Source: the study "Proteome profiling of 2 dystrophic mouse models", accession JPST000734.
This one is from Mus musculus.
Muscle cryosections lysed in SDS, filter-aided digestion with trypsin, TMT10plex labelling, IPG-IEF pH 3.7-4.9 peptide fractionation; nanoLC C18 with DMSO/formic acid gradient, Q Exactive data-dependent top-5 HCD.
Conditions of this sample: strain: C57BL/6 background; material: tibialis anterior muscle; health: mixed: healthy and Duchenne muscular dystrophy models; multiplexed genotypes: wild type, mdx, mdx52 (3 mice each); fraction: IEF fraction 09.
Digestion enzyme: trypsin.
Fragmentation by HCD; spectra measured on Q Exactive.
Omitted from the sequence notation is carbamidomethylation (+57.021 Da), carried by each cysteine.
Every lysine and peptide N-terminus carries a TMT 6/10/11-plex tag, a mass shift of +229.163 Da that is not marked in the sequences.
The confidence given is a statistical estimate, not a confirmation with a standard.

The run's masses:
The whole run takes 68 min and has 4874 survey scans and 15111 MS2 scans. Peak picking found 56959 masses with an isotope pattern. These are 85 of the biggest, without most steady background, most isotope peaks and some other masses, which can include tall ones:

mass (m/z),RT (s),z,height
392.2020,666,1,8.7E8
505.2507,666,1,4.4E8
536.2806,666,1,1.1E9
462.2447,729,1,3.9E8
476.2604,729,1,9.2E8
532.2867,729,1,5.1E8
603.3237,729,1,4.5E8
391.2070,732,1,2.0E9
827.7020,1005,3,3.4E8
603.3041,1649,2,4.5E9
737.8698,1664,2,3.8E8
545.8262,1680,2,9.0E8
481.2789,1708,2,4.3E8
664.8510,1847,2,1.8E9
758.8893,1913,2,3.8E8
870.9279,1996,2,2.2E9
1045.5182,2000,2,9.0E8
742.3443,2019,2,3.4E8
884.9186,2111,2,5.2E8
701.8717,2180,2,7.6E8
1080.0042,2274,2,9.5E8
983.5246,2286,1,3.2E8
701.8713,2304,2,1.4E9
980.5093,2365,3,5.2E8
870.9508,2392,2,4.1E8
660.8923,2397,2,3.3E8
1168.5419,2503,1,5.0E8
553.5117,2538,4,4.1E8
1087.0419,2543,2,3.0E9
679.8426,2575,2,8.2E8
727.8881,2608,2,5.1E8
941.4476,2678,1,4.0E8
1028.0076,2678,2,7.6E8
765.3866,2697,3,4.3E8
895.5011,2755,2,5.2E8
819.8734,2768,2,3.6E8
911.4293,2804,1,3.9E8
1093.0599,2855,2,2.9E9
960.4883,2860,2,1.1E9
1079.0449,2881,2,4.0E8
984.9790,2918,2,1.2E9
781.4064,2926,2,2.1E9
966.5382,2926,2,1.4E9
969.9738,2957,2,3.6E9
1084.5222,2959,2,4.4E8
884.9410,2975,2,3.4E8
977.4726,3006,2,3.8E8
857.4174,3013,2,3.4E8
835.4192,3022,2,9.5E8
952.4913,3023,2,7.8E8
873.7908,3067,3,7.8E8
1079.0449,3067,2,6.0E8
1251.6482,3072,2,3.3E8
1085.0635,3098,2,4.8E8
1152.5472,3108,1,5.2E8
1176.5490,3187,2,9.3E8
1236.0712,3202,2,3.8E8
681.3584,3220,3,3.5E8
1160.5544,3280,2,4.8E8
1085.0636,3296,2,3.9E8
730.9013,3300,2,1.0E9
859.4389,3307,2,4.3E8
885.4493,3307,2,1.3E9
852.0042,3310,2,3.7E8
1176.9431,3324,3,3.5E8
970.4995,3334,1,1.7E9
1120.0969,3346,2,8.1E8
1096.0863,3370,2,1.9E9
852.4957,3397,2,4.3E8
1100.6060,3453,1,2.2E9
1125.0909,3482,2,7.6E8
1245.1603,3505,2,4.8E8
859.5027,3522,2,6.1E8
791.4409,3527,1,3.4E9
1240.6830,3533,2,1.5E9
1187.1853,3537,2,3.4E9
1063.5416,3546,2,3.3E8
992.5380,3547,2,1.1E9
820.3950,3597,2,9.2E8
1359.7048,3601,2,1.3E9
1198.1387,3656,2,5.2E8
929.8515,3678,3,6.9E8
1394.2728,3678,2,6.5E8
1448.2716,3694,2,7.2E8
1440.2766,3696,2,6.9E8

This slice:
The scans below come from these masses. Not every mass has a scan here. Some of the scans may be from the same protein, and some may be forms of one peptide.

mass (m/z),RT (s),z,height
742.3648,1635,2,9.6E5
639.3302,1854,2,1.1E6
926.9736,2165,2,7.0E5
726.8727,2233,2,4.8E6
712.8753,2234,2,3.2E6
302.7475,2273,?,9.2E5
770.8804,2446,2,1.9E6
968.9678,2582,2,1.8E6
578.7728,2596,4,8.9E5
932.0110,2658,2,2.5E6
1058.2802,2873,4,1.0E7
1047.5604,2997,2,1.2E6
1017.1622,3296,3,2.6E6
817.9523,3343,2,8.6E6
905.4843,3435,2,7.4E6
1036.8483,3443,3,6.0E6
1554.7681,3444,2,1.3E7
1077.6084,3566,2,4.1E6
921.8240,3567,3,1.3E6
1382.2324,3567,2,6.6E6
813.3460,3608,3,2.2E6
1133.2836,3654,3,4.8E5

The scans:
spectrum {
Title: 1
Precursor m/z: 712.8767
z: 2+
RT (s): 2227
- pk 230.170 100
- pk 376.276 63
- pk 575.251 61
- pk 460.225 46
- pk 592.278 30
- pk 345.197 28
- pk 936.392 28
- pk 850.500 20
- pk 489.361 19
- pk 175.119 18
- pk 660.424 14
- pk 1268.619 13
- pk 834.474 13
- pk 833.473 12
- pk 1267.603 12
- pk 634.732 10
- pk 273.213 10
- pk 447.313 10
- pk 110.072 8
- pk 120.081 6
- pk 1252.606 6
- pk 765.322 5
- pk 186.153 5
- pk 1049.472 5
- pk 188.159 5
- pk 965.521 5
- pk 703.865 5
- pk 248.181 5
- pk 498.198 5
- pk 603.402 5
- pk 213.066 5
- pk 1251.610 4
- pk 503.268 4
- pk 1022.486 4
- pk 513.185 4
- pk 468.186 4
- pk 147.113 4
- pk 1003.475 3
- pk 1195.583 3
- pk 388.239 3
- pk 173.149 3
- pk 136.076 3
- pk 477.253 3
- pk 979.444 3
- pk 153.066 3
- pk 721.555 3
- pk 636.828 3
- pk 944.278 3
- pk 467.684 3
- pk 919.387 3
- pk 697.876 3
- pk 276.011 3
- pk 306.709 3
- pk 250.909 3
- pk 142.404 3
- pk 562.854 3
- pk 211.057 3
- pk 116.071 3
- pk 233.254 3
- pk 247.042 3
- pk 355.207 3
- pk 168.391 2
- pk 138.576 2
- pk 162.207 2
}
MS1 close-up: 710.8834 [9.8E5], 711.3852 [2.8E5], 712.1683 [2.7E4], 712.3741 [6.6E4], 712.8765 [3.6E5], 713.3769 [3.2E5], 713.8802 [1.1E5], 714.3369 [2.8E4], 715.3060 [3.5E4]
Leading candidate: DDDW(kyn)GNIK (confidence 90%)
Source protein: Ubiquitin carboxyl-terminal hydrolase 14 (Usp14, Q9JMA1)
Peak assignments: 376.276: y1 | 489.361: y2 | 603.402: y3 | 660.424: y4 | 850.500: y5 | 965.521: y6 | 345.197: b1 | 460.225: b2 | 575.251: b3 | 765.322: b4 | 936.392: b6 | 1049.472: b7 | 833.473: y5-NH3 | 703.865: p-H2O++ | 230.170: cleaved tag | 834.474: y5-NH3 M+1

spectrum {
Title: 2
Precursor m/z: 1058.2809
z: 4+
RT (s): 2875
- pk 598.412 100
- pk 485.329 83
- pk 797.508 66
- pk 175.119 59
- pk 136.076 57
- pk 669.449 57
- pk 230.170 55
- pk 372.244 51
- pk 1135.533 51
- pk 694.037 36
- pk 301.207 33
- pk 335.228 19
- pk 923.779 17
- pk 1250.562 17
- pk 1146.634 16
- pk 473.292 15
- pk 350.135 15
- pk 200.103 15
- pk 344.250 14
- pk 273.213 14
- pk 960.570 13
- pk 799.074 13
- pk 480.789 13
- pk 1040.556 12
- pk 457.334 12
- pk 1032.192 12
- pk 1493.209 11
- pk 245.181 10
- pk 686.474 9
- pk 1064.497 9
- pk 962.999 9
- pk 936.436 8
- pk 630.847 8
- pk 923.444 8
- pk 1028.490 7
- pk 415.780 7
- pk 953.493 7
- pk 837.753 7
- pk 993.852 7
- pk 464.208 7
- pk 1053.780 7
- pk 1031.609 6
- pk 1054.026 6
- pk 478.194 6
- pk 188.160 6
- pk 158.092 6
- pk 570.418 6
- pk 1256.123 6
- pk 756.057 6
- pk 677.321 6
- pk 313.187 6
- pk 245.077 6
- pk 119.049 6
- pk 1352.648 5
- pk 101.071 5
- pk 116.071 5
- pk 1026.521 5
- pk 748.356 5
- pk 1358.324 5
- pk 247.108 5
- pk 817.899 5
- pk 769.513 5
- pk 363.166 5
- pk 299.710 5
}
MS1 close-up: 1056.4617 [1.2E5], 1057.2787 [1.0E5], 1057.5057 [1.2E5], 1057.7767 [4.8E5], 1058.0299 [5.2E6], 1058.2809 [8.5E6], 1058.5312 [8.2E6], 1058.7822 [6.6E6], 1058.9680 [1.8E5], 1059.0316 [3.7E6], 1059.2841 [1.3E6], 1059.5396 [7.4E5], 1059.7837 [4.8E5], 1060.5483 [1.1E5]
Leading candidate: AALLAQYADVTDEEDEADKKDDAGASTANVSSDR as its M+1 isotope (confidence 99%)
Source protein: Coiled-coil domain-containing protein 43 (Ccdc43, Q9CR29)
Peak assignments: 175.119: y1 | 464.208: y4 | 677.321: y6 | 748.356: y7 | 936.436: y9 | 1064.497: y11 | 1135.533: y12 | 1250.562: y13 | 1040.556: y16++ | 694.037: y16+++ | 756.057: y18+++ | 799.074: y19+++ | 923.444: y22+++ | 1028.490: y25+++ | 301.207: b1 | 372.244: b2 | 485.329: b3 | 598.412: b4 | 669.449: b5 | 797.508: b6 | 960.570: b7 | 1031.609: b8 | 1146.634: b9 | 993.852: b21+++ | 1032.192: b22+++ | 158.092: y1-NH3 | 273.213: a1 | 344.250: a2 | 457.334: a3 | 570.418: a4 | 769.513: a6 | 1053.780: p-NH3++++ | 200.103: AQ internal | 245.077: DE internal | 313.187: LAQ internal | 350.135: YAD internal | 363.166: AQY internal | 473.292: DK internal | 478.194: QYAD internal | 101.071: immonium Q | 136.076: immonium Y | 230.170: cleaved tag | 923.779: y22+++ M+1 | 1054.026: p-NH3++++ M+1

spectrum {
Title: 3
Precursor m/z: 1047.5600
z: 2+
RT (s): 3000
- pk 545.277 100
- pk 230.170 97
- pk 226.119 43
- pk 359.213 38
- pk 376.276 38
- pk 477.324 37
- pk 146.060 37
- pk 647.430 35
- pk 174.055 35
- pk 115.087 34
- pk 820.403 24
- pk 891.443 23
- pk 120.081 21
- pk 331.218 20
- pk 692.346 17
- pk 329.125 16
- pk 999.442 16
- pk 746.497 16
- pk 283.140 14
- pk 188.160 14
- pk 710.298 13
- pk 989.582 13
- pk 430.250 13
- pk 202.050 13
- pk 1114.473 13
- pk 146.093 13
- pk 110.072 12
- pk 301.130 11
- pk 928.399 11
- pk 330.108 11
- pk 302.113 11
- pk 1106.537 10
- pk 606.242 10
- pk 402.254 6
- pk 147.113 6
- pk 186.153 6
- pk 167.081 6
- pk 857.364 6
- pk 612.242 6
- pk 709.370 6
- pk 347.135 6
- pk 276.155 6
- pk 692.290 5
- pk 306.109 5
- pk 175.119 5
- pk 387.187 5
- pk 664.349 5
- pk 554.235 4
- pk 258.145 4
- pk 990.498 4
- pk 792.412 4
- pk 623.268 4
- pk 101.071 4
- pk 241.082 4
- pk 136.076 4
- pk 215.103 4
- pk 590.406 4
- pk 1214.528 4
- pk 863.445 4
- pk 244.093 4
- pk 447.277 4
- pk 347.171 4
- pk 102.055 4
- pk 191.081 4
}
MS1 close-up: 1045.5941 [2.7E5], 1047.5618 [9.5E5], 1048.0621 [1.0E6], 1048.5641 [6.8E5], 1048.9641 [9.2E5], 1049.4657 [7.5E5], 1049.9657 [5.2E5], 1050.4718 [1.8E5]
Leading candidate: EADFQAVDNEVGLTK (confidence 99%)
Source protein: STE20-like serine/threonine-protein kinase (Slk, O54988)
Peak assignments: 376.276: y1 | 477.324: y2 | 590.406: y3 | 647.430: y4 | 746.497: y5 | 989.582: y7 | 359.213: b1 | 430.250: b2 | 545.277: b3 | 692.346: b4 | 820.403: b5 | 891.443: b6 | 331.218: a1 | 402.254: a2 | 664.349: a4 | 792.412: a5 | 863.445: a6 | 215.103: VD internal | 244.093: NE internal | 347.171: FQA internal | 101.071: immonium Q | 102.055: immonium E | 120.081: immonium F | 230.170: cleaved tag

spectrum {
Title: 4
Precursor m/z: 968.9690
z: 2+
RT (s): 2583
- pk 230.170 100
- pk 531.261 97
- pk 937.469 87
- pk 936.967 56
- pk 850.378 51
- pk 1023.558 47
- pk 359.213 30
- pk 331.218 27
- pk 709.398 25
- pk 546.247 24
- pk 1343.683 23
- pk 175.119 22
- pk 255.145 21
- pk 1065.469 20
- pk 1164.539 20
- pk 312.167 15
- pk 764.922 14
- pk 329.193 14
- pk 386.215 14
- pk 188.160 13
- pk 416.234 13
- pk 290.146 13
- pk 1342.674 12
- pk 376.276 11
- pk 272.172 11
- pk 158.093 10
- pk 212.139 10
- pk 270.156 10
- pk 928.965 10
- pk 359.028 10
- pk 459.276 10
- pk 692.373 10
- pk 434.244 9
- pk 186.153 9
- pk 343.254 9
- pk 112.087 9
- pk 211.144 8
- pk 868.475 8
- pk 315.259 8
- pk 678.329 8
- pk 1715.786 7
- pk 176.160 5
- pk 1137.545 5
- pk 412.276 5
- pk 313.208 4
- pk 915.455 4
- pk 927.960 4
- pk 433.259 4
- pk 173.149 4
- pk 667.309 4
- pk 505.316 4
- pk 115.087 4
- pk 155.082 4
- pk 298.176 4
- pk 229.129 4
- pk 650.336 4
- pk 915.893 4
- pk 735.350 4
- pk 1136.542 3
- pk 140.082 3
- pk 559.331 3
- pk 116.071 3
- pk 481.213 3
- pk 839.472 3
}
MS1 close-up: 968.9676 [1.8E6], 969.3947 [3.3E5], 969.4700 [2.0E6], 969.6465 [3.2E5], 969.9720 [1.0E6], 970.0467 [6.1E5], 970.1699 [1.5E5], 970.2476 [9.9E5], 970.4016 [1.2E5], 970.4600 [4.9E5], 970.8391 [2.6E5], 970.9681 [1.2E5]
Leading candidate: EGDFGN(deam)GTGVPLSM(ox)GPR (confidence 70%); or EGDFGN(deam)GTGVP(ox)LSMGPR (confidence 30%)
Source protein: Immunoglobulin-like and fibronectin type III domain-containing protein 1 (Igfn1, Q3KNY0)
Peak assignments, assuming the first: 175.119: y1 | 272.172: y2 | 329.193: y3 | 359.213: b1 | 416.234: b2 | 531.261: b3 | 678.329: b4 | 735.350: b5 | 850.378: b6 | 1065.469: b9 | 1164.539: b10 | 158.093: y1-NH3 | 255.145: y2-NH3 | 312.167: y3-NH3 | 709.398: y7-CH4SO | 1023.558: y11-CH4SO | 1342.674: y14-CH4SO | 331.218: a1 | 650.336: a4 | 1136.542: a10 | 936.967: p-CH4SO++ | 298.176: PLS internal | 112.087: immonium R-NH3 | 230.170: cleaved tag | 937.469: p-CH4SO++ M+1 | 1137.545: a10 M+1

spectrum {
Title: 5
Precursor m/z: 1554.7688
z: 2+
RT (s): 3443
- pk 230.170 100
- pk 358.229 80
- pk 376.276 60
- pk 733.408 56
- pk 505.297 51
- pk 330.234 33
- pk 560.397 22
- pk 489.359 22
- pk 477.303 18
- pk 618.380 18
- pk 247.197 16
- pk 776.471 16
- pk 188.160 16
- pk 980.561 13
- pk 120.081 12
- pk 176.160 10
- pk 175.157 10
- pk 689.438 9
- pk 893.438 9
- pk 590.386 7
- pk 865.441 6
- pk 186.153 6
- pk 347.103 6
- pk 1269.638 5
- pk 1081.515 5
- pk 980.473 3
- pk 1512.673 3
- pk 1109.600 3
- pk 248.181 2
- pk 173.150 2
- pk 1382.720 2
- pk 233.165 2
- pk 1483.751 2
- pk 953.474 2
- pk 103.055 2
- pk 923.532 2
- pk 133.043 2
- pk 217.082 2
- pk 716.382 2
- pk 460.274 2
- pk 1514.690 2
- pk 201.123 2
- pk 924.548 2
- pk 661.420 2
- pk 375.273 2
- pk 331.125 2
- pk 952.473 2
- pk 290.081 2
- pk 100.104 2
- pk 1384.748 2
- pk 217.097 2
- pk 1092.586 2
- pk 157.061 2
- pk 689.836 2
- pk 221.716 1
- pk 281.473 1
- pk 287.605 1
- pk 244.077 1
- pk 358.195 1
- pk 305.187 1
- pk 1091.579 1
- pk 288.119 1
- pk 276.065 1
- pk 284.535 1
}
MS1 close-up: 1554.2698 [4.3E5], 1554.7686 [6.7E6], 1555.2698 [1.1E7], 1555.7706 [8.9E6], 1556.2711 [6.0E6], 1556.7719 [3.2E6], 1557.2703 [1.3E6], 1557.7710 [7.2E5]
Leading candidate: QFLDCSTTQSDLTLCEGFSEALK (confidence 99%)
Source protein: Coiled-coil-helix-coiled-coil-helix domain containing 10 (Chchd10, Q7TNL9)
Peak assignments: 376.276: y1 | 489.359: y2 | 560.397: y3 | 689.438: y4 | 776.471: y5 | 923.532: y6 | 980.561: y7 | 1109.600: y8 | 1269.638: y9 | 1382.720: y10 | 358.229: b1 | 505.297: b2 | 618.380: b3 | 733.408: b4 | 893.438: b5 | 980.473: b6 | 1081.515: b7 | 1512.673: b11 | 1092.586: y8-NH3 | 716.382: b4-NH3 | 330.234: a1 | 477.303: a2 | 590.386: a3 | 865.441: a5 | 952.473: a6 | 217.082: SE internal | 276.065: DC internal | 288.119: SEA internal | 290.081: CE internal | 331.125: QSD internal | 347.103: CEG internal | 120.081: immonium F | 133.043: immonium C(cam) | 230.170: cleaved tag

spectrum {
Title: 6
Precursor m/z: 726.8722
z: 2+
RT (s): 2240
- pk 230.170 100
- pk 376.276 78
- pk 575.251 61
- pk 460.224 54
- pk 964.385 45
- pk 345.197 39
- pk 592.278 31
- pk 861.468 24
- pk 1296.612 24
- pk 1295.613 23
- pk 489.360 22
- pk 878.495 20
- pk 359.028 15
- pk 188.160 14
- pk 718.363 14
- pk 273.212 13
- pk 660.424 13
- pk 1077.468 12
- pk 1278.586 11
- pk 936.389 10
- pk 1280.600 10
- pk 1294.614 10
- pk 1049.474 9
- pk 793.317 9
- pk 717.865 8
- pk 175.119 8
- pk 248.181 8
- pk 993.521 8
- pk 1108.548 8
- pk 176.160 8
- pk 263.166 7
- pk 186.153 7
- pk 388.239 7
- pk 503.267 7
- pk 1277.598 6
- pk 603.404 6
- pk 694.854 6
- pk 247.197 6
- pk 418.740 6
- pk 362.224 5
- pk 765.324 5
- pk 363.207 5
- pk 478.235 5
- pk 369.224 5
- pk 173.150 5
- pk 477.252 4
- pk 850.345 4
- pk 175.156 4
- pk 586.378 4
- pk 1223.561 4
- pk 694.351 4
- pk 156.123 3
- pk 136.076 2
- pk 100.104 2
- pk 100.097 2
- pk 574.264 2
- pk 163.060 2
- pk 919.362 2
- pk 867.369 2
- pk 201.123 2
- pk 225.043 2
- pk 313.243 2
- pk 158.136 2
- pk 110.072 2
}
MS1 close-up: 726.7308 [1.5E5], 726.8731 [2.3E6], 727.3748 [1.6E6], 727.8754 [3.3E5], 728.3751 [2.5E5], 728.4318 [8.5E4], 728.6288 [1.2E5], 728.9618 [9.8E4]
Relative to scan 1, this peptide measures about 27.99 Da heavier. The peaks in common include scan 1's b1, b2, b3, y1, y2, y3 and y4. Moved by the same mass: scan 1's b4 to 793.317, b6 to 964.385, b7 to 1077.468, y5 to 878.495, y6 to 993.521.
Leading candidate: DDDW(diox)GNIK (confidence 90%)
Source protein: Ubiquitin carboxyl-terminal hydrolase 14 (Usp14, Q9JMA1)
Peak assignments: 376.276: y1 | 489.360: y2 | 603.404: y3 | 660.424: y4 | 878.495: y5 | 993.521: y6 | 1108.548: y7 | 345.197: b1 | 460.224: b2 | 575.251: b3 | 793.317: b4 | 850.345: b5 | 964.385: b6 | 1077.468: b7 | 586.378: y3-NH3 | 861.468: y5-NH3 | 765.324: a4 | 936.389: a6 | 1049.474: a7 | 717.865: p-H2O++ | 718.363: p-NH3++ | 230.170: cleaved tag

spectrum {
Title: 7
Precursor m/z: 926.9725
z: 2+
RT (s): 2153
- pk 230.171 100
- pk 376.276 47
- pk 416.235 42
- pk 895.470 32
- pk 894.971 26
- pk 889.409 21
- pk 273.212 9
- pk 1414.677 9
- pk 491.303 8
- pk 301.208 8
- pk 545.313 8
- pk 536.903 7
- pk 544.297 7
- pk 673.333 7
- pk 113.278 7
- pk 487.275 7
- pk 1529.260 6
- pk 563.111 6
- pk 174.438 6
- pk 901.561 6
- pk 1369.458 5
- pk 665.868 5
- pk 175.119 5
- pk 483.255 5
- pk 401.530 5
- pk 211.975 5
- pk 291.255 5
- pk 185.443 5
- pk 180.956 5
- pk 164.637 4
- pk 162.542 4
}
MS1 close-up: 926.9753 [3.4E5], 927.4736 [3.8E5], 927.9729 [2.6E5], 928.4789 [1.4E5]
Leading candidate: AN(deam)AGEESVM(ox)NLDK (confidence 99%)
Source protein: Succinate dehydrogenase [ubiquinone] flavoprotein subunit, mitochondrial (Sdha, Q8K2B3)
Peak assignments: 376.276: y1 | 491.303: y2 | 301.208: b1 | 416.235: b2 | 487.275: b3 | 544.297: b4 | 673.333: b5 | 889.409: b7 | 273.212: a1 | 894.971: p-CH4SO++ | 230.171: cleaved tag | 895.470: p-CH4SO++ M+1

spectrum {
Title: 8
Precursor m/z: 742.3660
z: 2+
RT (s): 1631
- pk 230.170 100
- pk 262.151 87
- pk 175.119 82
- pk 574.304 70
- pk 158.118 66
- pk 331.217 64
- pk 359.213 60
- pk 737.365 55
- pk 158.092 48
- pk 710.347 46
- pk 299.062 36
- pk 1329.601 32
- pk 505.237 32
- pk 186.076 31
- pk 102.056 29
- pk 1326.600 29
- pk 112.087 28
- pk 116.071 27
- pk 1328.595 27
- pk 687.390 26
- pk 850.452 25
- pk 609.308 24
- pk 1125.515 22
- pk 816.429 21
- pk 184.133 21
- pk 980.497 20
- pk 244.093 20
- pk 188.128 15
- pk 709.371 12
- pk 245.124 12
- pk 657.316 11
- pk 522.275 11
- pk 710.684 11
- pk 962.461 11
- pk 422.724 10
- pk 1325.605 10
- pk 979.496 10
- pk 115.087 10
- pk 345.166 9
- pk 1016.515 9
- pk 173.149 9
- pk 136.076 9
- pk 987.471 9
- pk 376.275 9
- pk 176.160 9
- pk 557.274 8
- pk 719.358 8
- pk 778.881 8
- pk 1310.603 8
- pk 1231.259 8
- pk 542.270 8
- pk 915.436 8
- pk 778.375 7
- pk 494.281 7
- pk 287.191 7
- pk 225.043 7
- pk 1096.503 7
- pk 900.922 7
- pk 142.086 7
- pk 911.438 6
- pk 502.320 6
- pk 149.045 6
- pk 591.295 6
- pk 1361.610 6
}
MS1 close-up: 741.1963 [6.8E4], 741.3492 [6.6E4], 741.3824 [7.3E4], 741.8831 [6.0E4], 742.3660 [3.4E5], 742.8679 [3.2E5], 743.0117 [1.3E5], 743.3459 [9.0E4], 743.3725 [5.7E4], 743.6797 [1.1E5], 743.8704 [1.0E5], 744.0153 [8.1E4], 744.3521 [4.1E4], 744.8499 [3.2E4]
Leading candidate: EYSQLENESR (confidence 99%)
Source protein: Isoform 3 of Titin (Ttn, A2ASS6-3)
Peak assignments: 175.119: y1 | 262.151: y2 | 505.237: y4 | 962.461: y8 | 1125.515: y9 | 359.213: b1 | 522.275: b2 | 609.308: b3 | 737.365: b4 | 850.452: b5 | 979.496: b6 | 158.092: y1-NH3 | 245.124: y2-NH3 | 591.295: b3-H2O | 719.358: b4-H2O | 331.217: a1 | 494.281: a2 | 709.371: a4 | 102.056: immonium E | 112.087: immonium R-NH3 | 136.076: immonium Y | 230.170: cleaved tag

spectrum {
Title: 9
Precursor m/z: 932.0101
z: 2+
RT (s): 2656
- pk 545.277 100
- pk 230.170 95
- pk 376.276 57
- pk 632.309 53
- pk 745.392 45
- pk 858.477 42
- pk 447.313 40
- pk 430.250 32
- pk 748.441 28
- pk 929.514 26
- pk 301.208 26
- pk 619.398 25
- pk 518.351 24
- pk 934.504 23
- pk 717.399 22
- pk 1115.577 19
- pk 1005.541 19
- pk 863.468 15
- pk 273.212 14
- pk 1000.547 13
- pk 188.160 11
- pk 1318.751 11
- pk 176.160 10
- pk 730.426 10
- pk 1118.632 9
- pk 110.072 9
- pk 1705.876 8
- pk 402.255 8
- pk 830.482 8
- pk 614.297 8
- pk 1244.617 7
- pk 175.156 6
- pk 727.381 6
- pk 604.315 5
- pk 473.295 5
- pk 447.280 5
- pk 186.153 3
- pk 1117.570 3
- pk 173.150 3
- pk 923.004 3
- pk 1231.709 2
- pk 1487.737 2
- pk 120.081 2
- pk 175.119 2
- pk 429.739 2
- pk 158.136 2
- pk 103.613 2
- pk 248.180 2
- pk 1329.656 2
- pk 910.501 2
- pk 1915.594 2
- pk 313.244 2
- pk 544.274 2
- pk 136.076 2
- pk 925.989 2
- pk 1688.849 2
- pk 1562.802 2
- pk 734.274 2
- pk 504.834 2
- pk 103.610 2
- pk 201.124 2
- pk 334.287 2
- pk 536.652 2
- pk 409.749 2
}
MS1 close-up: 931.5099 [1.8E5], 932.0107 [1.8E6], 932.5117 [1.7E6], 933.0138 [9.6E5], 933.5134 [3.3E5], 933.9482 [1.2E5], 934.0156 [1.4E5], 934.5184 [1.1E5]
Leading candidate: AEDSLLAADETAAK (confidence 99%)
Source protein: Tropomyosin 1, alpha (Tpm1, F8WID5)
Peak assignments: 376.276: y1 | 447.313: y2 | 518.351: y3 | 619.398: y4 | 748.441: y5 | 863.468: y6 | 934.504: y7 | 1005.541: y8 | 1118.632: y9 | 1231.709: y10 | 1318.751: y11 | 1562.802: y13 | 301.208: b1 | 430.250: b2 | 545.277: b3 | 632.309: b4 | 745.392: b5 | 858.477: b6 | 929.514: b7 | 1000.547: b8 | 1115.577: b9 | 1244.617: b10 | 1487.737: b13 | 730.426: y5-H2O | 614.297: b4-H2O | 727.381: b5-H2O | 273.212: a1 | 402.255: a2 | 604.315: a4 | 717.399: a5 | 830.482: a6 | 923.004: p-H2O++ | 201.124: SL internal | 230.170: cleaved tag

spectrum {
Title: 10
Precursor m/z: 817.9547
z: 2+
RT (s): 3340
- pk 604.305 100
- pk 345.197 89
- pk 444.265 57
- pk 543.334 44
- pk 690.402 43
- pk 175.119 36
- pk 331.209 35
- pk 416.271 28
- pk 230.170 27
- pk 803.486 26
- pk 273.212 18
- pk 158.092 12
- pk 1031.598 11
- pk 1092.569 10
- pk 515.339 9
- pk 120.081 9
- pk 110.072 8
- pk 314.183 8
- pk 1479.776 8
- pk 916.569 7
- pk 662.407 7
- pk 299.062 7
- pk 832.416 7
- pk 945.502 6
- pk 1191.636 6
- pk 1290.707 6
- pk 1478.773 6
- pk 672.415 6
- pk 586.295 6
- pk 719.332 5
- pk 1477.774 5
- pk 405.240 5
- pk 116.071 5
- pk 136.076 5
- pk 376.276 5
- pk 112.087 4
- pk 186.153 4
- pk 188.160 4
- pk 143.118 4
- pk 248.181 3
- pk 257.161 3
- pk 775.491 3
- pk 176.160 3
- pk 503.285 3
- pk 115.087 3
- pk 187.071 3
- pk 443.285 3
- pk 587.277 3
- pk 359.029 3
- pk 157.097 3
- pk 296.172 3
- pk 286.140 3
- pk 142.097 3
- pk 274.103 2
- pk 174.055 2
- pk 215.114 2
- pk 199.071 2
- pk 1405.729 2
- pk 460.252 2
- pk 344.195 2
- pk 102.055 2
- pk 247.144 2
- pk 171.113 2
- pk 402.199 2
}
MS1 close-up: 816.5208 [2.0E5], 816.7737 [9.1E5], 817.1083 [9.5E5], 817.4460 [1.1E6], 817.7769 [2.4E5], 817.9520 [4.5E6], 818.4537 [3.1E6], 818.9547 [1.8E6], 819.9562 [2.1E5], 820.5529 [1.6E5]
Leading candidate: DVVFLIDGSEGVR (confidence 99%)
Source protein: Collagen alpha-3(VI) chain (Col6a3, E9PWQ3)
Peak assignments: 175.119: y1 | 331.209: y3 | 460.252: y4 | 604.305: y6 | 719.332: y7 | 832.416: y8 | 945.502: y9 | 1092.569: y10 | 1191.636: y11 | 1290.707: y12 | 345.197: b1 | 444.265: b2 | 543.334: b3 | 690.402: b4 | 803.486: b5 | 916.569: b6 | 1031.598: b7 | 158.092: y1-NH3 | 257.161: y2-NH3 | 314.183: y3-NH3 | 586.295: y6-H2O | 587.277: y6-NH3 | 416.271: a2 | 515.339: a3 | 662.407: a4 | 775.491: a5 | 157.097: GV internal | 187.071: EG internal | 247.144: VF internal | 274.103: GSE internal | 286.140: IDG internal | 102.055: immonium E | 112.087: immonium R-NH3 | 120.081: immonium F | 230.170: cleaved tag

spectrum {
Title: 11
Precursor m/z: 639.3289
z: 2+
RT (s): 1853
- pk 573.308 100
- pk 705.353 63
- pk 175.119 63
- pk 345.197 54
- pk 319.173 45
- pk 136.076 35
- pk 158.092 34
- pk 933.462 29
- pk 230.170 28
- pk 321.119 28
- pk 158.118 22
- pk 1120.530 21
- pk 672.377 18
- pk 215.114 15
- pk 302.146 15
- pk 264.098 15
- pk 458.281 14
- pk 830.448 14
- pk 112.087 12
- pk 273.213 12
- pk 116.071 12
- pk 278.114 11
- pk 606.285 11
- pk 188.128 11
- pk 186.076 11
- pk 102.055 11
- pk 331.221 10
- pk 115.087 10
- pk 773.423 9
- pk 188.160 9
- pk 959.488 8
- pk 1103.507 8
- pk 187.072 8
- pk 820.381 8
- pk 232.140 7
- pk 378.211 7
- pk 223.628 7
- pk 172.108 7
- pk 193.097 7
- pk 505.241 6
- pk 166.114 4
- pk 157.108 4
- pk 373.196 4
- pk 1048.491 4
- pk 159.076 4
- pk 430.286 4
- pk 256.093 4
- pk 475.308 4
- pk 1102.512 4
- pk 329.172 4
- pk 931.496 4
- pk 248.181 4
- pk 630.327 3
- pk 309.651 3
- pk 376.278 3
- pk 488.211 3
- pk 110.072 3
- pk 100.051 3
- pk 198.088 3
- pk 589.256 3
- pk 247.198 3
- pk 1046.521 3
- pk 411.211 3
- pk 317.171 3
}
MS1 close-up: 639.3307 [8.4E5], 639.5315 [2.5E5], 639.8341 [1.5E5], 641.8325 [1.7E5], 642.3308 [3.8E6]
Leading candidate: DLDVTGESGR (confidence 99%)
Source protein: Paralemmin-3 (Palm3, A2TJV2)
Peak assignments: 175.119: y1 | 232.140: y2 | 319.173: y3 | 505.241: y5 | 606.285: y6 | 705.353: y7 | 820.381: y8 | 933.462: y9 | 345.197: b1 | 458.281: b2 | 573.308: b3 | 672.377: b4 | 773.423: b5 | 830.448: b6 | 959.488: b7 | 1046.521: b8 | 157.108: y1-H2O | 158.092: y1-NH3 | 215.114: y2-NH3 | 302.146: y3-NH3 | 488.211: y5-NH3 | 589.256: y6-NH3 | 430.286: a2 | 931.496: a7 | 630.327: p-H2O++ | 159.076: TG internal | 187.072: GE internal | 102.055: immonium E | 112.087: immonium R-NH3 | 230.170: cleaved tag

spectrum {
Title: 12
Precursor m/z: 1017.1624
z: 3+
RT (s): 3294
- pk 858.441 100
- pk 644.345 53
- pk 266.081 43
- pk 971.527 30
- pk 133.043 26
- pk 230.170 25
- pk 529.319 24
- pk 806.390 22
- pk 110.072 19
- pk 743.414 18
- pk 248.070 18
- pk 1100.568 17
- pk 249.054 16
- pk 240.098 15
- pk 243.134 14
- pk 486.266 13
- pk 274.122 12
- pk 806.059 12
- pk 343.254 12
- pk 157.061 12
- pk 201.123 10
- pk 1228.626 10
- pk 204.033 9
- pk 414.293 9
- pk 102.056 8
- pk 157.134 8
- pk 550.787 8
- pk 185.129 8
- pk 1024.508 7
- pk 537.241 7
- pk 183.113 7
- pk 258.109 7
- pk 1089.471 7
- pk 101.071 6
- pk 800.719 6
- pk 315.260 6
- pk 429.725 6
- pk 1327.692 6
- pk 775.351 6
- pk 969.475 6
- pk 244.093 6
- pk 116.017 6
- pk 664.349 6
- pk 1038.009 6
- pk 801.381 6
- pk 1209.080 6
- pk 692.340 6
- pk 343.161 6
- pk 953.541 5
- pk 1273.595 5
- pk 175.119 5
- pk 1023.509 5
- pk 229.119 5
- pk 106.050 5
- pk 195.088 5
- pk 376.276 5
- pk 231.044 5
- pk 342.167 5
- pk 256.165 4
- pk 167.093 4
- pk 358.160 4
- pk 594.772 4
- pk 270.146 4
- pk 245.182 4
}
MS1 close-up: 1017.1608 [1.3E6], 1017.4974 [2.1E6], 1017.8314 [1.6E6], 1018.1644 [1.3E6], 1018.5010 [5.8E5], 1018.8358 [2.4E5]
Leading candidate: LADDVDLEQVANETHGHVGADLAALCS (confidence 90%)
Source protein: Transitional endoplasmic reticulum ATPase (Vcp, Q01853)
Peak assignments: 106.050: y1 | 266.081: y2 | 343.254: b1 | 414.293: b2 | 529.319: b3 | 644.345: b4 | 743.414: b5 | 858.441: b6 | 971.527: b7 | 1100.568: b8 | 1228.626: b9 | 1327.692: b10 | 248.070: y2-H2O | 315.260: a1 | 157.134: LA-CO internal | 167.093: HG-CO internal | 185.129: LA internal | 195.088: HG internal | 201.123: DL-CO internal | 229.119: DL internal | 240.098: EQ-H2O internal | 243.134: LE internal | 244.093: NE internal | 256.165: LAA internal | 258.109: EQ internal | 274.122: LC internal | 343.161: VGAD internal | 358.160: DLE internal | 101.071: immonium Q | 102.056: immonium E | 110.072: immonium H | 133.043: immonium C(cam) | 230.170: cleaved tag

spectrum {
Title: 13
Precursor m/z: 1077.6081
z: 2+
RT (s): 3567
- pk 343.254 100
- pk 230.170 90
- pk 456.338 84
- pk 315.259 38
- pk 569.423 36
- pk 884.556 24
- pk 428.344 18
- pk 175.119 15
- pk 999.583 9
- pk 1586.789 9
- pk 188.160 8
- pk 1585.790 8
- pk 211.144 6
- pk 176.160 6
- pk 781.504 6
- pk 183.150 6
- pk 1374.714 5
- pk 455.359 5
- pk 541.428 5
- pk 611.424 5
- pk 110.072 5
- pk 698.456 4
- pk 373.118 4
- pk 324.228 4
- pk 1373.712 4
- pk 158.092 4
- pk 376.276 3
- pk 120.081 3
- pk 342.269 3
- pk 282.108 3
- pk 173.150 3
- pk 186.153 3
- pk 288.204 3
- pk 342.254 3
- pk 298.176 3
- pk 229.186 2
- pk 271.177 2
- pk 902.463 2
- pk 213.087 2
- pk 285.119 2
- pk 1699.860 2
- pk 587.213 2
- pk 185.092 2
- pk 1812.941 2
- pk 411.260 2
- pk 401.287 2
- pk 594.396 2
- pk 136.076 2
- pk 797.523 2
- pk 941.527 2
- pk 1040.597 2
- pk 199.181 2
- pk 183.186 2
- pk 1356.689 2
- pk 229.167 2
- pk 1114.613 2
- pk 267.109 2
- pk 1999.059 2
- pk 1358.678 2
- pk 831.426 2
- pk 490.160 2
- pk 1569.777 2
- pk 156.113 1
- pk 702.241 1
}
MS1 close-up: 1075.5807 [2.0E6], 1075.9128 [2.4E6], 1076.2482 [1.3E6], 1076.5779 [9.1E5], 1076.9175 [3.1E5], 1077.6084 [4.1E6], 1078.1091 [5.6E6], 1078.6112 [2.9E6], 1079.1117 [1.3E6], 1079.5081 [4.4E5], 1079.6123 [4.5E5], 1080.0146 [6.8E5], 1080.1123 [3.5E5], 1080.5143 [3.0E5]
Leading candidate: LILPDCVDDSVSPIILR (confidence 99%)
Source protein: Integrin alpha-M (Itgam, P05555)
Peak assignments: 175.119: y1 | 288.204: y2 | 401.287: y3 | 611.424: y5 | 698.456: y6 | 797.523: y7 | 884.556: y8 | 999.583: y9 | 1114.613: y10 | 1373.712: y12 | 1585.790: y14 | 343.254: b1 | 456.338: b2 | 569.423: b3 | 781.504: b5 | 941.527: b6 | 1040.597: b7 | 158.092: y1-NH3 | 271.177: y2-NH3 | 594.396: y5-NH3 | 1356.689: y12-NH3 | 315.259: a1 | 428.344: a2 | 541.428: a3 | 183.150: LP-CO internal | 185.092: SP internal | 211.144: LP internal | 213.087: PD internal | 298.176: SPI internal | 324.228: ILP internal | 373.118: PDC internal | 411.260: SPII internal | 490.160: DCVD internal | 587.213: PDCVD internal | 702.241: PDCVDD internal | 230.170: cleaved tag | 1374.714: y12 M+1 | 1586.789: y14 M+1

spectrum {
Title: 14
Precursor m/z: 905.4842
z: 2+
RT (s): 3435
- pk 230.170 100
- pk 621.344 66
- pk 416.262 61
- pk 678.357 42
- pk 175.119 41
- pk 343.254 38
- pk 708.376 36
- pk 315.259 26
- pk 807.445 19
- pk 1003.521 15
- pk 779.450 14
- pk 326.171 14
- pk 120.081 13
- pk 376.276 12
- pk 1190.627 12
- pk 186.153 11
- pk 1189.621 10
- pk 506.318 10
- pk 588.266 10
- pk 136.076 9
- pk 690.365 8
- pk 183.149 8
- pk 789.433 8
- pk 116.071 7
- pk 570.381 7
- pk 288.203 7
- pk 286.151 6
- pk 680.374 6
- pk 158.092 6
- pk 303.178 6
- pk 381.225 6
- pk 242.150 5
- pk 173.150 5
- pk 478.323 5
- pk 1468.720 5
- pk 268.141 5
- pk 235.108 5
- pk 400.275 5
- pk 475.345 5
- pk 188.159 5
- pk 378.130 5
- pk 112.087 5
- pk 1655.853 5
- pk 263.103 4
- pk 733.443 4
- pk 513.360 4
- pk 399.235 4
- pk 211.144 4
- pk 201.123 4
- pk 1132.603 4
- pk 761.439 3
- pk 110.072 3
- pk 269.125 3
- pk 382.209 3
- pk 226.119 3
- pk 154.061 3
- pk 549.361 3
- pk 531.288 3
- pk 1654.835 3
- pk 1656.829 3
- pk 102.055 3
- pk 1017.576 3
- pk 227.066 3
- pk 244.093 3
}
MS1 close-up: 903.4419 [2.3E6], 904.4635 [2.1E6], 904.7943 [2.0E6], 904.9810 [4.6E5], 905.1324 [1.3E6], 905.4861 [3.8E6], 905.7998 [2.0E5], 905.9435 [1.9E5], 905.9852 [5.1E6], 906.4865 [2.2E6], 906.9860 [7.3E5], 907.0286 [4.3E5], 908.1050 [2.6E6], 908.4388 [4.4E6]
Leading candidate: LYDSVPIDFDLQR (confidence 99%)
Source protein: Collagen, type XXII, alpha 1 (Col22a1, E9Q7P1)
Peak assignments: 175.119: y1 | 303.178: y2 | 416.262: y3 | 531.288: y4 | 678.357: y5 | 1003.521: y8 | 1189.621: y10 | 343.254: b1 | 506.318: b2 | 621.344: b3 | 708.376: b4 | 807.445: b5 | 1017.576: b7 | 1132.603: b8 | 158.092: y1-NH3 | 286.151: y2-NH3 | 399.235: y3-NH3 | 690.365: b4-H2O | 789.433: b5-H2O | 315.259: a1 | 478.323: a2 | 779.450: a5 | 183.149: PI-CO internal | 211.144: PI internal | 235.108: DF-CO internal | 242.150: LQ internal | 263.103: DF internal | 326.171: PID internal | 378.130: DFD internal | 588.266: PIDFD internal | 112.087: immonium R-NH3 | 120.081: immonium F | 136.076: immonium Y | 230.170: cleaved tag | 1190.627: y10 M+1

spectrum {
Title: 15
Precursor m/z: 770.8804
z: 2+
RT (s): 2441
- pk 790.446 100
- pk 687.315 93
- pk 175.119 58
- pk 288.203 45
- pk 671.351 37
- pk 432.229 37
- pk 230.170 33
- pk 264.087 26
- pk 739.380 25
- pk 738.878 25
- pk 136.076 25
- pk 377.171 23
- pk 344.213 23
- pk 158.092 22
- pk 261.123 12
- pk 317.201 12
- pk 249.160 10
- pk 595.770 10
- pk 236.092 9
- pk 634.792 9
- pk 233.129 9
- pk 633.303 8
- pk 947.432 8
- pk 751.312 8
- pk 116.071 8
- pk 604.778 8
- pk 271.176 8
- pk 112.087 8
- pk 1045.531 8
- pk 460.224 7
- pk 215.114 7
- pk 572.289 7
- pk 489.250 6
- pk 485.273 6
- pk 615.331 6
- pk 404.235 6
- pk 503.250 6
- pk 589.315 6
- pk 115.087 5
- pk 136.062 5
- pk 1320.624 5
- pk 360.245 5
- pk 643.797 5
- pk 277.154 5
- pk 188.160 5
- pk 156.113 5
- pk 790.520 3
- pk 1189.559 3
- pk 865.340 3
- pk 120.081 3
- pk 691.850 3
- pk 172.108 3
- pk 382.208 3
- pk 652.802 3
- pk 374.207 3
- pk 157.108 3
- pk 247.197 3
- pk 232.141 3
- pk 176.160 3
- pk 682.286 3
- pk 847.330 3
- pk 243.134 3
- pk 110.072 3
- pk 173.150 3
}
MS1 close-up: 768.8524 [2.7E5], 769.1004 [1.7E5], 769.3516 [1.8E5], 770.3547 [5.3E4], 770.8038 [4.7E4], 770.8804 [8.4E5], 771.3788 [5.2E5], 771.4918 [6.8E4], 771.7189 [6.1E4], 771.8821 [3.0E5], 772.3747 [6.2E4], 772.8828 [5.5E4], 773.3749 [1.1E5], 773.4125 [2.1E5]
Leading candidate: SDGM(ox)DPYIELR (confidence 99%)
Source protein: Chemokine subfamily B Cys-X-Cys (Ppbp, Q9EQI5)
Peak assignments: 175.119: y1 | 288.203: y2 | 790.446: y6 | 317.201: b1 | 432.229: b2 | 489.250: b3 | 751.312: b5 | 157.108: y1-H2O | 158.092: y1-NH3 | 271.176: y2-NH3 | 1045.531: y9-CH4SO | 572.289: b4-CH4SO | 687.315: b5-CH4SO | 947.432: b7-CH4SO | 1189.559: b9-CH4SO | 404.235: a2 | 738.878: p-CH4SO++ | 374.207: PYI internal | 503.250: PYIE internal | 112.087: immonium R-NH3 | 136.076: immonium Y | 230.170: cleaved tag | 739.380: p-CH4SO++ M+1

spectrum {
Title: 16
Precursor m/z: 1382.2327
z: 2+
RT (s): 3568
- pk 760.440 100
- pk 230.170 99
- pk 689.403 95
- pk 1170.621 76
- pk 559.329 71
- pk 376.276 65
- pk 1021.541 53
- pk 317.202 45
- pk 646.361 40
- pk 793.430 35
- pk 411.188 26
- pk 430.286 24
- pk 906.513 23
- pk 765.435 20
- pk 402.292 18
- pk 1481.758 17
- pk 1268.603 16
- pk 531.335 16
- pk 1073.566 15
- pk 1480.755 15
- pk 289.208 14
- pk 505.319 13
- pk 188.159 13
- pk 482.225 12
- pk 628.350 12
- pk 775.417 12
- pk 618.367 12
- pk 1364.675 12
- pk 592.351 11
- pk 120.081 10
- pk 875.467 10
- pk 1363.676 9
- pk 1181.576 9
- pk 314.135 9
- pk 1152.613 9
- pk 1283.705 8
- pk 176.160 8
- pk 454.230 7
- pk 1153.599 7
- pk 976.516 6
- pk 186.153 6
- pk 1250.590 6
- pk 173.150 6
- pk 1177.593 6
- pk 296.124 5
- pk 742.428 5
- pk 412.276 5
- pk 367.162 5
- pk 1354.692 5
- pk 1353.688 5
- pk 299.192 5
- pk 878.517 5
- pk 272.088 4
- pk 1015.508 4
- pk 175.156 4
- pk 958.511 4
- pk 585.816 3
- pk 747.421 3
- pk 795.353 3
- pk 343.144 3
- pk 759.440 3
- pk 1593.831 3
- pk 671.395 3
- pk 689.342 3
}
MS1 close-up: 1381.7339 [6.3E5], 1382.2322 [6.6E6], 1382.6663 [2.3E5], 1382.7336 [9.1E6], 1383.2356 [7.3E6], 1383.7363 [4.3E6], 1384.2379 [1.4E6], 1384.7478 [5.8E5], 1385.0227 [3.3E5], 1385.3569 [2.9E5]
Leading candidate: SLESFLDCSLVLPPTDAPSEK (confidence 99%)
Source protein: Band 3 anion transport protein (Slc4a1, P04919)
Peak assignments: 376.276: y1 | 505.319: y2 | 592.351: y3 | 689.403: y4 | 760.440: y5 | 875.467: y6 | 976.516: y7 | 1073.566: y8 | 1170.621: y9 | 1283.705: y10 | 317.202: b1 | 430.286: b2 | 559.329: b3 | 646.361: b4 | 793.430: b5 | 906.513: b6 | 1021.541: b7 | 1181.576: b8 | 1268.603: b9 | 1480.755: b11 | 1593.831: b12 | 671.395: y4-H2O | 742.428: y5-H2O | 958.511: y7-H2O | 1152.613: y9-H2O | 1153.599: y9-NH3 | 412.276: b2-H2O | 628.350: b4-H2O | 775.417: b5-H2O | 1250.590: b9-H2O | 1363.676: b10-H2O | 289.208: a1 | 402.292: a2 | 531.335: a3 | 618.367: a4 | 765.435: a5 | 878.517: a6 | 296.124: PTD-H2O internal | 314.135: PTD internal | 411.188: PPTD internal | 482.225: PPTDA internal | 120.081: immonium F | 230.170: cleaved tag | 1364.675: b10-H2O M+1 | 1481.758: b11 M+1

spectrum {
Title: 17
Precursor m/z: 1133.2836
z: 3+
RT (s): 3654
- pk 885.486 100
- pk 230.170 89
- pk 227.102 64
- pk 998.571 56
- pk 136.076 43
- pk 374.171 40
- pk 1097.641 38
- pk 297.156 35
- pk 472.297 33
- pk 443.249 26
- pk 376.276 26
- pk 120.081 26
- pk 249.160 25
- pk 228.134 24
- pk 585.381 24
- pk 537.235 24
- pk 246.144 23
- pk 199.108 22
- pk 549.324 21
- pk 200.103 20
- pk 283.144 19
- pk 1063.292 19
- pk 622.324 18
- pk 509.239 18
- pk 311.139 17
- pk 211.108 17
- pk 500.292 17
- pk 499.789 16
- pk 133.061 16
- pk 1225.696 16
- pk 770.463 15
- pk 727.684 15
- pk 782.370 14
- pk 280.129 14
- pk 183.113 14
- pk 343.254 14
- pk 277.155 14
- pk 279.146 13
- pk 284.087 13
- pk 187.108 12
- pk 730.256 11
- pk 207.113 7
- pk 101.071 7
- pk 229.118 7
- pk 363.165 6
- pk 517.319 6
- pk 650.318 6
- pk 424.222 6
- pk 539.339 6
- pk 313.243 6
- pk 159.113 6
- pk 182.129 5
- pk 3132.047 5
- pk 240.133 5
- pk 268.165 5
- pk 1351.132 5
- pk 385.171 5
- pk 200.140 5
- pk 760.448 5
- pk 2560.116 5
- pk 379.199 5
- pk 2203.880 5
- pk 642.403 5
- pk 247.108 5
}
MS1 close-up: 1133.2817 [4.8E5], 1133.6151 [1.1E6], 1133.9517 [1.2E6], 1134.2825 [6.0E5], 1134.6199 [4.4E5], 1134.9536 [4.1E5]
Leading candidate: LEIGQDLVQVSVAQYADTVKPEFYLN (confidence 90%)
Source protein: Collagen alpha-3(VI) chain (Col6a3, E9PWQ3)
Peak assignments: 133.061: y1 | 246.144: y2 | 782.370: y6 | 343.254: b1 | 472.297: b2 | 585.381: b3 | 642.403: b4 | 770.463: b5 | 885.486: b6 | 998.571: b7 | 1097.641: b8 | 1225.696: b9 | 228.134: y2-H2O | 229.118: y2-NH3 | 363.165: AQY internal | 374.171: PEF internal | 424.222: FYL internal | 537.235: PEFY internal | 650.318: PEFYL internal | 101.071: immonium Q | 120.081: immonium F | 136.076: immonium Y | 230.170: cleaved tag

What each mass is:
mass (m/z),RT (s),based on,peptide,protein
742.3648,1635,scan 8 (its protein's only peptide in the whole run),EYSQLENESR,Ttn (rests on one peptide)
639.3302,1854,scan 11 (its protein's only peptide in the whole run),DLDVTGESGR,Palm3 (rests on one peptide)
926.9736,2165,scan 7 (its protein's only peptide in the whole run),AN(deam)AGEESVM(ox)NLDK,Sdha (rests on one peptide)
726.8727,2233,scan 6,DDDW(diox)GNIK,Usp14
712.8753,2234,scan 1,DDDW(kyn)GNIK,Usp14
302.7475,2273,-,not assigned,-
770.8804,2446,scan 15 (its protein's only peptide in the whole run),SDGM(ox)DPYIELR,Ppbp (rests on one peptide)
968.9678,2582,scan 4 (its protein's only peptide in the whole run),EGDFGN(deam)GTGVPLSM(ox)GPR (site uncertain),Igfn1 (rests on one peptide)
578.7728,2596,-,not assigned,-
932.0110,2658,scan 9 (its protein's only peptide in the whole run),AEDSLLAADETAAK,Tpm1 (rests on one peptide)
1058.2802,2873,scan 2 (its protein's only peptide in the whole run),AALLAQYADVTDEEDEADKKDDAGASTANVSSDR as its M+1 isotope,Ccdc43 (rests on one peptide)
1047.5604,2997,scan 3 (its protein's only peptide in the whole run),EADFQAVDNEVGLTK,Slk (rests on one peptide)
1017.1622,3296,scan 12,LADDVDLEQVANETHGHVGADLAALCS,Vcp
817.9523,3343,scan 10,DVVFLIDGSEGVR,Col6a3
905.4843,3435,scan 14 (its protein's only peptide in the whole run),LYDSVPIDFDLQR,Col22a1 (rests on one peptide)
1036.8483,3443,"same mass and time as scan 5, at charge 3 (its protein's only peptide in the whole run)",QFLDCSTTQSDLTLCEGFSEALK,Chchd10 (rests on one peptide)
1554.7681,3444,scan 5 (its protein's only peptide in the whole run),QFLDCSTTQSDLTLCEGFSEALK,Chchd10 (rests on one peptide)
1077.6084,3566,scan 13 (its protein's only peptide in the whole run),LILPDCVDDSVSPIILR,Itgam (rests on one peptide)
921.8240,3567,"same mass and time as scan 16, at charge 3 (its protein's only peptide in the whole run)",SLESFLDCSLVLPPTDAPSEK,Slc4a1 (rests on one peptide)
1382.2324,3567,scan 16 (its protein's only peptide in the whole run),SLESFLDCSLVLPPTDAPSEK,Slc4a1 (rests on one peptide)
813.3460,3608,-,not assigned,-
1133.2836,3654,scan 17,LEIGQDLVQVSVAQYADTVKPEFYLN,Col6a3

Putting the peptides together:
- Scans 10 and 17: 2 peptides of Collagen alpha-3(VI) chain (Col6a3, E9PWQ3). These scans cover residues 474-499 and 1026-1038 of its 3284 residues.